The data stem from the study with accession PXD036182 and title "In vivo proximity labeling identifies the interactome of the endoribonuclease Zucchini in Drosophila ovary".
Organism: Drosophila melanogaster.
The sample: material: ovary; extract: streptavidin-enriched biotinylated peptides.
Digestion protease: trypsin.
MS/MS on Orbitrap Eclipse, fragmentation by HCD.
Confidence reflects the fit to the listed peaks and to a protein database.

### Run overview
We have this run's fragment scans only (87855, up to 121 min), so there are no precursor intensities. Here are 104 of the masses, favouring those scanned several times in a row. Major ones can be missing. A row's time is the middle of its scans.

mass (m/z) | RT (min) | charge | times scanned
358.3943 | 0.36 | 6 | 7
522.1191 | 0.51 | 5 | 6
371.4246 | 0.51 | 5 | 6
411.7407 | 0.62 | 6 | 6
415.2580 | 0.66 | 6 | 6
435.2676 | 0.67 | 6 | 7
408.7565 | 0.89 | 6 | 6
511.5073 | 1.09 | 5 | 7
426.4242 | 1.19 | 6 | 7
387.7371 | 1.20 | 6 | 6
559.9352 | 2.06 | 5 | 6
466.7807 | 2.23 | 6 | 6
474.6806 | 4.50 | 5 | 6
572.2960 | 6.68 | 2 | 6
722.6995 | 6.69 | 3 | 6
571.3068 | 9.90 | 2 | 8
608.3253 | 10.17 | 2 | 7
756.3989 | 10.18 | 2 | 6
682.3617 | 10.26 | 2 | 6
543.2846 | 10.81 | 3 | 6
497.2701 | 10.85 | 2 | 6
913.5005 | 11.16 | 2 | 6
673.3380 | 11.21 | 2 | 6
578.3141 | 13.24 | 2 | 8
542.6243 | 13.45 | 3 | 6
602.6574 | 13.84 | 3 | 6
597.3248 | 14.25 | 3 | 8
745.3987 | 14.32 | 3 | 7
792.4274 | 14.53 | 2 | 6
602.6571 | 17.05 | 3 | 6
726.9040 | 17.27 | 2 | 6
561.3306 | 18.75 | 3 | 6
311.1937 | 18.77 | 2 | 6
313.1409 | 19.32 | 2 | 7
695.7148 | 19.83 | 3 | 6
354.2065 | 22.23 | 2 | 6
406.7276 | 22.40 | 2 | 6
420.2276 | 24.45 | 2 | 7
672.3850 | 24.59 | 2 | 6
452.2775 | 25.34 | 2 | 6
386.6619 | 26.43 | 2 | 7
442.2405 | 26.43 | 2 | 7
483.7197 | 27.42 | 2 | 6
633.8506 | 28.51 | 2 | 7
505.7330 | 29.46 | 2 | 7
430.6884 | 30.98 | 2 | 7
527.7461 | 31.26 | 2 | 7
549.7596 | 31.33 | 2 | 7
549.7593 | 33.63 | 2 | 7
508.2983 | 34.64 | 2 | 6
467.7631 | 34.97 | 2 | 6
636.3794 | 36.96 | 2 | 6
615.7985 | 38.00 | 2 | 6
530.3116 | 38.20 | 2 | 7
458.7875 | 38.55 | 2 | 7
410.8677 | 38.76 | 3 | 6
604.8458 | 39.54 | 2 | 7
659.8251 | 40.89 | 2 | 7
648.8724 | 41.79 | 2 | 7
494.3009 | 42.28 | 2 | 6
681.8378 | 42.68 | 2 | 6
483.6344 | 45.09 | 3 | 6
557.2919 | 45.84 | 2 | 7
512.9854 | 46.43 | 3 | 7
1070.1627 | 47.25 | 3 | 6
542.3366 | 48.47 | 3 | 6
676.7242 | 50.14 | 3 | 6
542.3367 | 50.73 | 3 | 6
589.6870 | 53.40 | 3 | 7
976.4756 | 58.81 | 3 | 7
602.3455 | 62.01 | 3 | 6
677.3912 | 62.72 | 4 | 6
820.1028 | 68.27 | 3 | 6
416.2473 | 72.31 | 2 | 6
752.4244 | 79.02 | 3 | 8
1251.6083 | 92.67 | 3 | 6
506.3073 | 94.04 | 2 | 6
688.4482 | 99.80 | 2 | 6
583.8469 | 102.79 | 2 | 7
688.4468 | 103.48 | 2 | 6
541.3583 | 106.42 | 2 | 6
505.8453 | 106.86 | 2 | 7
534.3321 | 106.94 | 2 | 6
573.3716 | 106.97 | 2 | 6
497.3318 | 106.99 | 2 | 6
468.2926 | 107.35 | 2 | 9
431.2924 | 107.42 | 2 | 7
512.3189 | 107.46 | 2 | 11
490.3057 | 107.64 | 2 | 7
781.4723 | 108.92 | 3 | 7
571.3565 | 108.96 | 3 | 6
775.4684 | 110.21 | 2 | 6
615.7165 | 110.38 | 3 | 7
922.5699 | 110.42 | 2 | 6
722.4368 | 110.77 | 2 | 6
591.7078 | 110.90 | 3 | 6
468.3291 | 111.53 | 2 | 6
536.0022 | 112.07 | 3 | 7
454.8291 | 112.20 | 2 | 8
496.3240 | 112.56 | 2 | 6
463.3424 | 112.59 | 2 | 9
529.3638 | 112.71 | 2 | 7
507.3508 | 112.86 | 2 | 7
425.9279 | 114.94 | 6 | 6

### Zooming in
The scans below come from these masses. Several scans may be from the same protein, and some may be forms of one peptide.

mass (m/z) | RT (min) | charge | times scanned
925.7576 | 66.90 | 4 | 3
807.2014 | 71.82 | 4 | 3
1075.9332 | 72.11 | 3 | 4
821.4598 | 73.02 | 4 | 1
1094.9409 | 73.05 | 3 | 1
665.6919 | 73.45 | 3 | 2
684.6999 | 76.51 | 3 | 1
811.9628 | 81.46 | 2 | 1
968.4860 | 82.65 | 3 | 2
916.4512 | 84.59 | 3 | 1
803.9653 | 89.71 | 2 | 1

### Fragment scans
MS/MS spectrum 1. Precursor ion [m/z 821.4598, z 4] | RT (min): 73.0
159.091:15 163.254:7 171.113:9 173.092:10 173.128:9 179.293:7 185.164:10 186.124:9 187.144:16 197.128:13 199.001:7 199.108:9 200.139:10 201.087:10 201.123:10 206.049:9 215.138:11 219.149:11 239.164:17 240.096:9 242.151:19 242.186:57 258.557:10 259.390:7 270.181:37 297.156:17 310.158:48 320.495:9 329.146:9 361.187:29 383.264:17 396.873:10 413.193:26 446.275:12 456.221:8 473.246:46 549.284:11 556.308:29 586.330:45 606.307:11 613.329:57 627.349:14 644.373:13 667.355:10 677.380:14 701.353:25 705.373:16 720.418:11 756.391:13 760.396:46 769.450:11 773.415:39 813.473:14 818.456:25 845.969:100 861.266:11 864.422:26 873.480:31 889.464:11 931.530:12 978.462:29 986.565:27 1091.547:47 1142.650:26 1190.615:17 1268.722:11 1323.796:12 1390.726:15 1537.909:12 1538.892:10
Labelled peaks: 242.186 a2, 270.181 b2, 383.264 b3, 456.221 y4-NH3, 473.246 y4, 586.330 y5, 701.353 y6, 769.450 b14²⁺, 813.473 b7, 864.422 y7, 978.462 y8, 1091.547 y9, 1190.615 y10, 1323.796 b12, 1390.726 y12
Likeliest peptide: (cam)-VLITTDLLARGIDVQQVSLVINYDLPSNR (prob. 35%)
Protein: Eukaryotic initiation factor 4A (eIF4A, Q02748), if the peptide is right

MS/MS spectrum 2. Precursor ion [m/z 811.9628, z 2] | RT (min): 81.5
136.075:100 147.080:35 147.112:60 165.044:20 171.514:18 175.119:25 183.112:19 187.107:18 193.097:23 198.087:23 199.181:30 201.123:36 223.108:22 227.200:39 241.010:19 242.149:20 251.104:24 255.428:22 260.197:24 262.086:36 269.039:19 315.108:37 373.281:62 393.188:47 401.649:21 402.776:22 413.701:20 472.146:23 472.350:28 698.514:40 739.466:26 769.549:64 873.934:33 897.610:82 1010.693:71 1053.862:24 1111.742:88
Labelled peaks: 136.075 Y immonium, 147.112 y1, 223.108 a2, 242.149 internal LQ, 251.104 b2, 260.197 y2, 262.086 internal NM(ox), 373.281 y3, 472.350 y4, 698.514 y6, 769.549 y7, 897.610 y8, 1010.693 y9, 1111.742 y10
Likeliest peptide: YSNM(ox)TLQALLVLLK (prob. 99%)
Protein: Vesicle-fusing ATPase 1 (comt, P46461)

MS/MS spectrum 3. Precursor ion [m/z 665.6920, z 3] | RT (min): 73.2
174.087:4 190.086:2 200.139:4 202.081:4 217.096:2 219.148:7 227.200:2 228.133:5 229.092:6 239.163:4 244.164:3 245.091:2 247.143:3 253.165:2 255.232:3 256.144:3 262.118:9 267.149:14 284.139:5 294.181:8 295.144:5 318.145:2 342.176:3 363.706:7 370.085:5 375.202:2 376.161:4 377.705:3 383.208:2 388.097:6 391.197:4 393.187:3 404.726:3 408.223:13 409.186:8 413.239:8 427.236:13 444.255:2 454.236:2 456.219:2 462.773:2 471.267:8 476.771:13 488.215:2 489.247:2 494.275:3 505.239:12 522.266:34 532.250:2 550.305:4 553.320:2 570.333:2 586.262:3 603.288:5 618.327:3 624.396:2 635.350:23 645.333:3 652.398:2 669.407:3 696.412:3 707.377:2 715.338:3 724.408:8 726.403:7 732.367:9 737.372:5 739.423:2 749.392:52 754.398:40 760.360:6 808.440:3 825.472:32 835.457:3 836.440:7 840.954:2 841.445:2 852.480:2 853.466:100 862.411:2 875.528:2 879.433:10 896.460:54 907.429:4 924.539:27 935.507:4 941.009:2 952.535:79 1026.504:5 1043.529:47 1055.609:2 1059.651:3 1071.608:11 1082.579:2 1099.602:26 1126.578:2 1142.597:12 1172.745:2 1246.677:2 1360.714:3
Labelled peaks: 174.087 a2, 200.139 internal NI-CO, 202.081 b2, 219.148 internal VF-CO, 228.133 internal NI, 229.092 internal NN, 247.143 internal VF, 256.144 internal PW-CO, 262.118 internal FN, 267.149 internal FF-CO, 284.139 internal PW, 294.181 y2, 295.144 internal FF, 342.176 internal NIN, 375.202 y6²⁺, 376.161 internal NNF, 377.705 b6²⁺, 383.208 internal PWV, 391.197 y3-NH3, 408.223 y3, 409.186 internal FFN, 427.236 b7²⁺, 454.236 b4-NH3, 456.219 internal NINN, 471.267 b4, 476.771 b8²⁺, 489.247 internal FNIN, 505.239 y4-NH3, 522.266 y4, 550.305 b9²⁺, 553.320 internal LRPW, 618.327 y5-NH3, 635.350 y5, 726.403 a6, 732.367 y6-NH3, 737.372 b6-NH3, 749.392 y6, 754.398 b6, 825.472 a7, 835.457 b7-H2O, 836.440 b7-NH3, 840.954 y13²⁺, 853.466 b7, 879.433 y7-NH3, 896.460 y7, 924.539 a8, 935.507 b8-NH3, 941.009 y15²⁺, 952.535 b8, 1026.504 y8-NH3, 1043.529 y8, 1071.608 a9, 1082.579 b9-NH3, 1099.602 b9, 1142.597 y9, 1246.677 b10, 1360.714 b11
Likeliest peptide: NSLRPWVVFFNINNFK (prob. 99%)
Protein: PRA1 family protein (CG1418-RA, E6PBW4)

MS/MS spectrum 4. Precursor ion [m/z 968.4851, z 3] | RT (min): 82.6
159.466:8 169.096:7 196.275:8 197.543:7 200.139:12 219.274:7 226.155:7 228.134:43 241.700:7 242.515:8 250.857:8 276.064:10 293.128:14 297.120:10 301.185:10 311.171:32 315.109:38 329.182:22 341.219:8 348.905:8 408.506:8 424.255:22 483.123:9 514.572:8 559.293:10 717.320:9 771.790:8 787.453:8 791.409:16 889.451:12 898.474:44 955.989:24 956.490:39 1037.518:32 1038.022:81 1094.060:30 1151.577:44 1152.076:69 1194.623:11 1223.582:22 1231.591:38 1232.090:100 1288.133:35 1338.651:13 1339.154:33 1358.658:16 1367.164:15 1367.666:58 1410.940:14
Labelled peaks: 200.139 a2, 228.134 b2, 276.064 internal C(cam)D, 301.185 a3, 311.171 b3-H2O, 329.182 b3, 424.255 b4-H2O, 717.320 b6, 791.409 y13²⁺, 898.474 y15²⁺, 955.989 y16²⁺, 956.490 y16²⁺ iso1, 1037.518 y17²⁺, 1094.060 y18²⁺, 1151.577 y19²⁺, 1152.076 y19²⁺ iso1, 1231.591 y20²⁺, 1232.090 y20²⁺ iso1, 1288.133 y21²⁺, 1338.651 y22²⁺, 1339.154 y22²⁺ iso1, 1358.658 y23-NH3²⁺, 1367.164 y23²⁺
Likeliest peptide: (cam)-LGTLC(cam)DLYDTLSITQSVIFC(cam)NTRR (prob. 40%)
Protein: Eukaryotic initiation factor 4A (eIF4A, Q02748), if the peptide is right

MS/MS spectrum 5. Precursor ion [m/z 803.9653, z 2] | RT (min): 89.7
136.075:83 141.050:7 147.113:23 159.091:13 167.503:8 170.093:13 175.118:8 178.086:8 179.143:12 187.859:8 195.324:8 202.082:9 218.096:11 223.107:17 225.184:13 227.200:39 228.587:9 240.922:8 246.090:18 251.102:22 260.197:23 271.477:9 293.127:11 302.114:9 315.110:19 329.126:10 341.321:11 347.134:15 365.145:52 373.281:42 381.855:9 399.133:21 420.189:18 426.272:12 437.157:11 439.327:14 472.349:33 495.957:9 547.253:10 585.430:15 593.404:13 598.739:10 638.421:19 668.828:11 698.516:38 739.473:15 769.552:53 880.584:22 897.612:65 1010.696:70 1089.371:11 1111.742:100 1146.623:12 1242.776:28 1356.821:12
Against scan 2, this peptide measures about 16.00 Da lighter. Recurring here: scan 2's y2, y3, y4, y6, y7, y8, y9 and y10.
Labelled peaks: 136.075 Y immonium, 147.113 y1, 202.082 internal SN, 218.096 internal NM-CO, 223.107 a2, 246.090 internal NM, 251.102 b2, 260.197 y2, 347.134 b3-H2O, 365.145 b3, 373.281 y3, 426.272 internal LQAL, 439.327 internal LLVL, 472.349 y4, 585.430 y5, 698.516 y6, 769.552 y7, 880.584 y8-NH3, 897.612 y8, 1010.696 y9, 1111.742 y10, 1242.776 y11, 1356.821 y12
Likeliest peptide: YSNMTLQALLVLLK (prob. 99%)
Protein: Vesicle-fusing ATPase 1 (comt, P46461)

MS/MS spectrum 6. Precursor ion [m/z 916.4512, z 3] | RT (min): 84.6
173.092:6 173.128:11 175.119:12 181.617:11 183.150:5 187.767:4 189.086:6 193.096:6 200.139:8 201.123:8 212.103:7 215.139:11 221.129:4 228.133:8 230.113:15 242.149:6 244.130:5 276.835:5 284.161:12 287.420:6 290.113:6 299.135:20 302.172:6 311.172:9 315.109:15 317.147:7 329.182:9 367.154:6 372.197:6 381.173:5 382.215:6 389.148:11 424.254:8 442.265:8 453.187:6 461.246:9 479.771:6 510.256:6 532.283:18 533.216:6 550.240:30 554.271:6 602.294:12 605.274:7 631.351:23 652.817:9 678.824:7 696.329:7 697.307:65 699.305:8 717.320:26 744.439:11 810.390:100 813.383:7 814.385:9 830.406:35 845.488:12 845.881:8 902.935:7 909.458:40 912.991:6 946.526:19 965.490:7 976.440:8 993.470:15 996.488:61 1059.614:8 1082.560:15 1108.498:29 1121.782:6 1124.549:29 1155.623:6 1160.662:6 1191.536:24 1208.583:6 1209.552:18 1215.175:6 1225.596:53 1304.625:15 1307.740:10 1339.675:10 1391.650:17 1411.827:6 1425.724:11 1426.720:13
Labelled peaks: 173.128 internal LS-CO, 175.119 y1, 200.139 a2, 201.123 internal LS, 212.103 internal TQ-H2O, 215.139 internal TL, 228.133 b2, 230.113 internal TQ, 284.161 internal TLS-H2O, 299.135 internal TQS-H2O, 302.172 internal TLS, 311.172 b3-H2O, 317.147 internal TQS, 329.182 b3, 372.197 y3-H2O, 389.148 internal LC(cam)D, 424.254 b4-H2O, 442.265 b4, 533.216 y4-NH3, 550.240 y4, 554.271 y9-NH3²⁺, 602.294 b5, 697.307 y5, 699.305 b6-H2O, 717.320 b6, 810.390 y6, 830.406 b7, 909.458 y7, 993.470 b8, 996.488 y8, 1108.498 b9, 1124.549 y9, 1191.536 b10-H2O, 1209.552 b10, 1225.596 y10, 1304.625 b11-H2O, 1391.650 b12-H2O, 1425.724 y12, 1426.720 y12 iso1
Likeliest peptide: (cam)-LGTLC(cam)DLYDTLSITQSVIFC(cam)NTR (prob. 35%)
Protein: Eukaryotic initiation factor 4A (eIF4A, Q02748), if the peptide is right

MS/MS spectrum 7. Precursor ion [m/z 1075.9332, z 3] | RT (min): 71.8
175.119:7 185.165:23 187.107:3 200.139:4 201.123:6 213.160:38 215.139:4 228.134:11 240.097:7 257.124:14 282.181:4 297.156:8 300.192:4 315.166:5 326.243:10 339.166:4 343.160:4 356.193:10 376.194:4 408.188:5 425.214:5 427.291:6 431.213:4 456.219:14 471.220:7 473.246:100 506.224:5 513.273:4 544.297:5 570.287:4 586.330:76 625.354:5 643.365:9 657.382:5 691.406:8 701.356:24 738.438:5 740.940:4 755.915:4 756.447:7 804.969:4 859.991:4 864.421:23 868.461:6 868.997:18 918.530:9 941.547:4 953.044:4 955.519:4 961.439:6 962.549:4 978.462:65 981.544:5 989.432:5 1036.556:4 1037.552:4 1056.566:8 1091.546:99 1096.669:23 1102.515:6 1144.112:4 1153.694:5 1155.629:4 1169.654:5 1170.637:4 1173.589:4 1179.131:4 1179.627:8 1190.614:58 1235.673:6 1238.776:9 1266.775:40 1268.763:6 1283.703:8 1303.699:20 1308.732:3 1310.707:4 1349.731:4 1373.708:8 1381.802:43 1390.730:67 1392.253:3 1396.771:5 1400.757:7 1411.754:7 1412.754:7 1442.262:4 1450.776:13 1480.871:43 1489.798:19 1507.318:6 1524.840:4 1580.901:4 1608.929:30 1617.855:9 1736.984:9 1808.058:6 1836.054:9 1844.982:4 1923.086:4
Labelled peaks: 175.119 y1, 185.165 a2, 187.107 internal VS, 200.139 internal VQ-CO, 201.123 internal SL, 213.160 b2, 215.139 internal IT, 228.134 internal VQ, 257.124 internal QQ, 282.181 internal VSL-H2O, 297.156 internal QVS-H2O, 300.192 internal VSL, 315.166 internal QVS, 326.243 b3, 343.160 internal DVQ, 356.193 internal VQQ, 376.194 y3, 427.291 b4, 431.213 internal ITTD, 456.219 y4-NH3, 471.220 internal DVQQ, 473.246 y4, 506.224 internal INYD, 586.330 y5, 625.354 b6-H2O, 643.365 b6, 691.406 b13²⁺, 701.356 y6, 738.438 b7-H2O, 740.940 b14²⁺, 756.447 b7, 804.969 b15²⁺, 859.991 b16-H2O²⁺, 864.421 y7, 868.997 b16²⁺, 918.530 b17²⁺, 953.044 b18-H2O²⁺, 961.439 y8-NH3, 978.462 y8, 1056.566 y19-H2O²⁺, 1091.546 y9, 1096.669 b10, 1153.694 b11, 1173.589 y10-NH3, 1179.131 y21²⁺, 1179.627 y21²⁺ iso1, 1190.614 y10, 1235.673 y22²⁺, 1238.776 a12, 1266.775 b12, 1283.703 y23-NH3²⁺, 1303.699 y11, 1349.731 y24²⁺, 1373.708 y12-NH3, 1381.802 b13, 1390.730 y12, 1442.262 y26-NH3²⁺, 1450.776 y26²⁺, 1480.871 b14, 1489.798 y13, 1507.318 y27²⁺, 1608.929 b15, 1617.855 y14, 1736.984 b16, 1808.058 a17, 1836.054 b17, 1844.982 y16, 1923.086 b18
Likeliest peptide: VLITTDLLARGIDVQQVSLVINYDLPSNR (prob. 99%)
Protein: Eukaryotic initiation factor 4A (eIF4A, Q02748)

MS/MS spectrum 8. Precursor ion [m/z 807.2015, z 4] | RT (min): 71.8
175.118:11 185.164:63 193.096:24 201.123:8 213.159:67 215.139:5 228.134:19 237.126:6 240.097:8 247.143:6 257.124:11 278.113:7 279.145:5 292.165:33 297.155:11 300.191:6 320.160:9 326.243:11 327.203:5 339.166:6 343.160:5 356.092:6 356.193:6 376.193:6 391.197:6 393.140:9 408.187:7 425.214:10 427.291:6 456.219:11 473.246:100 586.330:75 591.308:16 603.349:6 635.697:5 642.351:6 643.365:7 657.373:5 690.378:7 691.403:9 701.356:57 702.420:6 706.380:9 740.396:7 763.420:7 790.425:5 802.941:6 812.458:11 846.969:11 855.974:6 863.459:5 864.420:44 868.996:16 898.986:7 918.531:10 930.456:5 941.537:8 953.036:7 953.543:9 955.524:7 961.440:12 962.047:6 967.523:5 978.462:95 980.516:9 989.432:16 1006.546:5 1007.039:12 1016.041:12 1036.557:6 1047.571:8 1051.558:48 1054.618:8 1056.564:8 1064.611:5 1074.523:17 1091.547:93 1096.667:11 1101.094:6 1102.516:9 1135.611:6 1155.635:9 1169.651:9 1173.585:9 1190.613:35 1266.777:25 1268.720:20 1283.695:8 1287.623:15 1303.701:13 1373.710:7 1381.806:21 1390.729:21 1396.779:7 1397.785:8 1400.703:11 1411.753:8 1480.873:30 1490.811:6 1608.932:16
The same neutral mass as scan 7, in a different charge state and at about the same time. Shared peaks include scan 7's y5, y6, y7, y8, y9, y10, y11 and y12.
Labelled peaks: 175.118 y1, 185.164 a2, 201.123 internal SL, 213.159 b2, 215.139 internal IT, 228.134 internal VQ, 237.126 y4²⁺, 257.124 internal QQ, 278.113 internal NY, 300.191 internal VSL, 326.243 b3, 327.203 internal VIN, 343.160 internal DVQ, 356.193 internal VQQ, 376.193 y3, 391.197 internal INY, 393.140 internal NYD, 427.291 b4, 456.219 y4-NH3, 473.246 y4, 586.330 y5, 643.365 b6, 691.403 b13²⁺, 701.356 y6, 802.941 prec-NH3⁴⁺, 864.420 y7, 868.996 b16²⁺, 918.531 b17²⁺, 953.036 b18-H2O²⁺, 953.543 b18-H2O²⁺ iso1, 961.440 y8-NH3, 962.047 b18²⁺, 967.523 y26³⁺, 978.462 y8, 980.516 y17²⁺, 1056.564 y19-H2O²⁺, 1074.523 y9-NH3, 1091.547 y9, 1096.667 b10, 1173.585 y10-NH3, 1190.613 y10, 1266.777 b12, 1283.695 y23-NH3²⁺, 1303.701 y11, 1373.710 y12-NH3, 1381.806 b13, 1390.729 y12, 1480.873 b14, 1608.932 b15
Likeliest peptide: VLITTDLLARGIDVQQVSLVINYDLPSNR (prob. 99%)
Protein: Eukaryotic initiation factor 4A (eIF4A, Q02748)

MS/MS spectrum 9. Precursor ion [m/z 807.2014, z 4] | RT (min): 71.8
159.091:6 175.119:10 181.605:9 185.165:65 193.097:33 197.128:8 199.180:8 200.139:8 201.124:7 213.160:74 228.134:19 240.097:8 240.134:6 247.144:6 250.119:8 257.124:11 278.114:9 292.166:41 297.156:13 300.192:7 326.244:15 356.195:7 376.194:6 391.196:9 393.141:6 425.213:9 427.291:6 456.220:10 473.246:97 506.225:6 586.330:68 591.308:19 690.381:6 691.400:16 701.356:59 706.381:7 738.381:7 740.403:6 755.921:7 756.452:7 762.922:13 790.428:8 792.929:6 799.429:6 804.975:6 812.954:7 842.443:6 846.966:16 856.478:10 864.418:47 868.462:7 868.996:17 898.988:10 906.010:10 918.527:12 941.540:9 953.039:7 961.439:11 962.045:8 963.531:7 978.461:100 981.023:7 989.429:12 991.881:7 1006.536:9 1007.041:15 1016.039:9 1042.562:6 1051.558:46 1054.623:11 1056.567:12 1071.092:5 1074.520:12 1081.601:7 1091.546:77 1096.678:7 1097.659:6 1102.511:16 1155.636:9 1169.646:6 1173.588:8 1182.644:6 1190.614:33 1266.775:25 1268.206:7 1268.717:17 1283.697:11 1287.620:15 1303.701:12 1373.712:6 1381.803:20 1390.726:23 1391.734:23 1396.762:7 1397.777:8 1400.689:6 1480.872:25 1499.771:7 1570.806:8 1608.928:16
Same precursor as scan 8 and at about the same time. Recurring here: scan 8's y5, y6, y7, y8, y9, y10, y11 and y12.
Labelled peaks: 175.119 y1, 185.165 a2, 200.139 internal VQ-CO, 201.124 internal SL, 213.160 b2, 228.134 internal VQ, 250.119 internal NY-CO, 257.124 internal QQ, 278.114 internal NY, 300.192 internal VSL, 326.244 b3, 356.195 internal VQQ, 376.194 y3, 391.196 internal INY, 393.141 internal NYD, 427.291 b4, 456.220 y4-NH3, 473.246 y4, 506.225 internal INYD, 586.330 y5, 691.400 b13²⁺, 701.356 y6, 756.452 b7, 804.975 b15²⁺, 864.418 y7, 868.996 b16²⁺, 918.527 b17²⁺, 953.039 b18-H2O²⁺, 961.439 y8-NH3, 962.045 b18²⁺, 978.461 y8, 1056.567 y19-H2O²⁺, 1074.520 y9-NH3, 1091.546 y9, 1096.678 b10, 1173.588 y10-NH3, 1190.614 y10, 1266.775 b12, 1283.697 y23-NH3²⁺, 1303.701 y11, 1373.712 y12-NH3, 1381.803 b13, 1390.726 y12, 1391.734 y25-NH3²⁺, 1480.872 b14, 1608.928 b15
Likeliest peptide: VLITTDLLARGIDVQQVSLVINYDLPSNR (prob. 99%)
Protein: Eukaryotic initiation factor 4A (eIF4A, Q02748)

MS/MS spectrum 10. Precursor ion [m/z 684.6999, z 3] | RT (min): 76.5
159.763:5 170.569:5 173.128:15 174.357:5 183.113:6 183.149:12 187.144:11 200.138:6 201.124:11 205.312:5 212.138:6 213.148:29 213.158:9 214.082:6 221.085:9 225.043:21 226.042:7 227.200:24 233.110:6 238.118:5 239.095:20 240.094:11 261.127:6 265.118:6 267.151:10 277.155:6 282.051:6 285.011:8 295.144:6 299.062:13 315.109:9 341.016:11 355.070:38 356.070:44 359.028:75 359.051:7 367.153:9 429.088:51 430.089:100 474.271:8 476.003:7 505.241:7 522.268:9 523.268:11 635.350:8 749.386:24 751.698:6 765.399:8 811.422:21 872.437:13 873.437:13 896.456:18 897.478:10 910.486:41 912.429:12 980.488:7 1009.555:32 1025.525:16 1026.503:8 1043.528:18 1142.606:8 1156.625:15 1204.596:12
Relative to scan 3, the neutral mass is about 57.02 Da heavier. Shared peaks include scan 3's y4, y5, y6, y7, y8 and y9. Moved by the same mass: that scan's b6 to 811.422, b7 to 910.486, b8 to 1009.555, b9 to 1156.625.
Labelled peaks: 277.155 y2-NH3, 505.241 y4-NH3, 522.268 y4, 635.350 y5, 749.386 y6, 811.422 b6, 896.456 y7, 897.478 y14²⁺, 910.486 b7, 1009.555 b8, 1026.503 y8-NH3, 1043.528 y8, 1142.606 y9, 1156.625 b9
Likeliest peptide: (cam)-NSLRPWVVFFNINNFK (prob. 55%)
Protein: PRA1 family protein (CG1418-RA, E6PBW4), if the peptide is right

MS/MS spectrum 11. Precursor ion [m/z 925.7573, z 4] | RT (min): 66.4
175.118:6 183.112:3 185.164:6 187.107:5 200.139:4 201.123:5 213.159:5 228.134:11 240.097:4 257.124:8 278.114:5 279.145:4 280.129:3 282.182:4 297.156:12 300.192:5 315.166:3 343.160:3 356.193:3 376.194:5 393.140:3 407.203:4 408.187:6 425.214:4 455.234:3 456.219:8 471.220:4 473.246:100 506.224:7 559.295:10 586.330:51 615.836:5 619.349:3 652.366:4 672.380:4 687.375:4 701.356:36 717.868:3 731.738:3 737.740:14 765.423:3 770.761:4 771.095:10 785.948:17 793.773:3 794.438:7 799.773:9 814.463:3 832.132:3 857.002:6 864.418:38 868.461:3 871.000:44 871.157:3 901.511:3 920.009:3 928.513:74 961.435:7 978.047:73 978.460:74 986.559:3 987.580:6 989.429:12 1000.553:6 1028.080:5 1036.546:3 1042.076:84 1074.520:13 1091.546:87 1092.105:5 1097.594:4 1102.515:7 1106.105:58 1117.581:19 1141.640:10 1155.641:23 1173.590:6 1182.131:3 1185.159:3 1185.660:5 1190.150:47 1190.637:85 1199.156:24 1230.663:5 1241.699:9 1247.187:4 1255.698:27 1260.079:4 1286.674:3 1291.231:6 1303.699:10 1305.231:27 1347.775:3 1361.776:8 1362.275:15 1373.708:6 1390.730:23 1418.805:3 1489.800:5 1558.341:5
Compared with scan 7, the neutral mass is about 474.22 Da heavier. The peaks in common include that scan's y5, y6, y7, y8, y9, y11, y12 and y13. Shifted by that mass, divided by the ion's charge: that scan's b2 to 687.375 (b7 here), b4 to 901.511 (b9 here), b6 to 1117.581 (b11 here), b7 to 1230.663 (b12 here), b13²⁺ to 928.513 (b18²⁺ here).
Labelled peaks: 175.118 y1, 183.112 internal SL-H2O, 185.164 internal VL-CO, 187.107 internal VS, 200.139 internal VQ-CO, 201.123 internal SL, 213.159 internal VL, 228.134 internal VQ, 257.124 internal QQ, 278.114 internal NY, 282.182 internal VSL-H2O, 297.156 internal QVS-H2O, 300.192 internal VSL, 315.166 internal QVS, 343.160 internal DVQ, 356.193 internal VQQ, 376.194 y3, 393.140 internal NYD, 455.234 y4-H2O, 456.219 y4-NH3, 471.220 internal DVQQ, 473.246 y4, 506.224 internal INYD, 559.295 b11²⁺, 586.330 y5, 615.836 b12²⁺, 619.349 b18³⁺, 672.380 b13²⁺, 687.375 b7, 701.356 y6, 737.740 b21³⁺, 770.761 b22³⁺, 771.095 b22³⁺ iso1, 785.948 b15²⁺, 799.773 b23³⁺, 814.463 b16²⁺, 864.418 y7, 871.000 b17²⁺, 901.511 b9, 928.513 b18²⁺, 961.435 y8-NH3, 978.047 b19²⁺, 978.460 y8, 1000.553 b28³⁺, 1042.076 b20²⁺, 1074.520 y9-NH3, 1091.546 y9, 1097.594 b21-NH3²⁺, 1106.105 b21²⁺, 1117.581 b11, 1155.641 b22²⁺, 1173.590 y10-NH3, 1190.150 b23-H2O²⁺, 1199.156 b23²⁺, 1230.663 b12, 1247.187 b24-NH3²⁺, 1255.698 b24²⁺, 1286.674 y11-NH3, 1303.699 y11, 1305.231 b25²⁺, 1361.776 b26²⁺, 1362.275 b26²⁺ iso1, 1373.708 y12-NH3, 1390.730 y12, 1418.805 b27²⁺, 1489.800 y13
Likeliest peptide: SGSSRVLITTDLLARGIDVQQVSLVINYDLPSNR (prob. 99%)
Protein: Eukaryotic initiation factor 4A (eIF4A, Q02748)

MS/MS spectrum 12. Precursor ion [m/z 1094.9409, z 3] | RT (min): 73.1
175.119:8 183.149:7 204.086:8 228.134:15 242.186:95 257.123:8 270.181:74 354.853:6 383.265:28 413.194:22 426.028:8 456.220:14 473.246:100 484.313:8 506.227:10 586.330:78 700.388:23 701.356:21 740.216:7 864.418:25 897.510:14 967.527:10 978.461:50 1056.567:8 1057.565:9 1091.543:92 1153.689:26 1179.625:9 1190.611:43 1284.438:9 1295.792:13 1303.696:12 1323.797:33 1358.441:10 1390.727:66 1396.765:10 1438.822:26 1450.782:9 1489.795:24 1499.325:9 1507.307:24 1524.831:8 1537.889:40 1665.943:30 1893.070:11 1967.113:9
Relative to scan 7, the neutral mass is about 57.02 Da heavier. Recurring here: that scan's y8, y9, y10, y11, y12, y13, y26²⁺ and y27²⁺. Shifted by that mass: scan 7's b2 to 270.181, b3 to 383.265, b4 to 484.313, b6 to 700.388, b10 to 1153.689.
Labelled peaks: 175.119 y1, 228.134 internal VQ, 242.186 a2, 257.123 internal QQ, 270.181 b2, 383.265 b3, 456.220 y4-NH3, 473.246 y4, 484.313 b4, 506.227 internal INYD, 586.330 y5, 700.388 b6, 701.356 y6, 864.418 y7, 897.510 b16²⁺, 978.461 y8, 1091.543 y9, 1153.689 b10, 1190.611 y10, 1303.696 y11, 1323.797 b12, 1390.727 y12, 1396.765 b25-H2O²⁺, 1438.822 b13, 1450.782 y26²⁺, 1489.795 y13, 1507.307 y27²⁺, 1537.889 b14, 1665.943 b15, 1893.070 b17
Likeliest peptide: (cam)-VLITTDLLARGIDVQQVSLVINYDLPSNR (prob. 50%)
Protein: Eukaryotic initiation factor 4A (eIF4A, Q02748), if the peptide is right

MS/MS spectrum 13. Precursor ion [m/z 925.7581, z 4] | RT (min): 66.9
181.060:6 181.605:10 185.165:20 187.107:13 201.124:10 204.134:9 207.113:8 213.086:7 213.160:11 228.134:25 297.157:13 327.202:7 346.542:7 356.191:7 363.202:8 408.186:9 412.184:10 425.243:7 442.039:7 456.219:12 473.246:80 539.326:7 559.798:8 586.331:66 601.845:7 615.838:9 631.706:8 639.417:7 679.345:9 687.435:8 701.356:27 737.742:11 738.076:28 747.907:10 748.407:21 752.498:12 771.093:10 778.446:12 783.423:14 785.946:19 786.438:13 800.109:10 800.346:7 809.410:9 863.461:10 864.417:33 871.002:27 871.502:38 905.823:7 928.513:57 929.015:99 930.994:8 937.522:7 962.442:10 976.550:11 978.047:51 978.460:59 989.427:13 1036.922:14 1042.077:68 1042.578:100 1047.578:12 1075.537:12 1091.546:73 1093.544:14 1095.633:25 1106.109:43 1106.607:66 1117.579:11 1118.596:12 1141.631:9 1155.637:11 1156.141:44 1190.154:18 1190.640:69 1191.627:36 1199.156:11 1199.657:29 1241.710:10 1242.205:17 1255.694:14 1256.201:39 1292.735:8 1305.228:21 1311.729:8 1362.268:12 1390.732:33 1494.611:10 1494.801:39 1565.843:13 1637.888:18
Same precursor as scan 11. Shared peaks include that scan's b25²⁺, y4, y5, y6, y7, y8, y9 and y12.
Labelled peaks: 185.165 internal VL-CO, 187.107 internal VS, 201.124 internal SL, 213.160 internal VL, 228.134 internal VQ, 327.202 internal VIN, 356.191 internal VQQ, 456.219 y4-NH3, 473.246 y4, 586.331 y5, 615.838 b12²⁺, 701.356 y6, 737.742 b21³⁺, 738.076 b21³⁺ iso1, 785.946 b15²⁺, 864.417 y7, 871.002 b17²⁺, 871.502 b17²⁺ iso1, 928.513 b18²⁺, 929.015 b18²⁺ iso1, 978.047 b19²⁺, 978.460 y8, 1042.077 b20²⁺, 1042.578 b20²⁺ iso1, 1091.546 y9, 1106.109 b21²⁺, 1106.607 b21²⁺ iso1, 1117.579 b11, 1155.637 b22²⁺, 1190.154 b23-H2O²⁺, 1199.156 b23²⁺, 1199.657 b23²⁺ iso1, 1255.694 b24²⁺, 1256.201 b24²⁺ iso1, 1305.228 b25²⁺, 1390.732 y12
Likeliest peptide: SGSSRVLITTDLLARGIDVQQVSLVINYDLPSNR (prob. 99%)
Protein: Eukaryotic initiation factor 4A (eIF4A, Q02748)

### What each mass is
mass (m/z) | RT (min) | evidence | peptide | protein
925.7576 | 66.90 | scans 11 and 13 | SGSSRVLITTDLLARGIDVQQVSLVINYDLPSNR | eIF4A
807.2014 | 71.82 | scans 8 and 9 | VLITTDLLARGIDVQQVSLVINYDLPSNR | eIF4A
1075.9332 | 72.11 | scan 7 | VLITTDLLARGIDVQQVSLVINYDLPSNR | eIF4A
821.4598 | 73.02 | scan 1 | (cam)-VLITTDLLARGIDVQQVSLVINYDLPSNR (only a guess) | eIF4A, if the peptide is right
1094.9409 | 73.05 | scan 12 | (cam)-VLITTDLLARGIDVQQVSLVINYDLPSNR (uncertain) | eIF4A, if the peptide is right
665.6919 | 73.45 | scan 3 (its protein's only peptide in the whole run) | NSLRPWVVFFNINNFK | PRA1 family protein (E6PBW4) (rests on one peptide)
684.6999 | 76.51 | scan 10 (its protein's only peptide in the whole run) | (cam)-NSLRPWVVFFNINNFK (uncertain) | PRA1 family protein (E6PBW4), if the peptide is right (rests on one peptide)
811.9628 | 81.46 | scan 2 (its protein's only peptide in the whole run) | YSNM(ox)TLQALLVLLK | comt (rests on one peptide)
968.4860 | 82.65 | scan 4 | (cam)-LGTLC(cam)DLYDTLSITQSVIFC(cam)NTRR (only a guess) | eIF4A, if the peptide is right
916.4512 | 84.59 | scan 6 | (cam)-LGTLC(cam)DLYDTLSITQSVIFC(cam)NTR (only a guess) | eIF4A, if the peptide is right
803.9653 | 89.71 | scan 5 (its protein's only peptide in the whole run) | YSNMTLQALLVLLK | comt (rests on one peptide)

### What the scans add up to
- Scans 7, 8, 9, 11 and 13: 2 peptides of Eukaryotic initiation factor 4A (eIF4A, Q02748). These scans cover residues 317-350 of its 403 residues. Scans 1, 4, 6 and 12 may belong here too.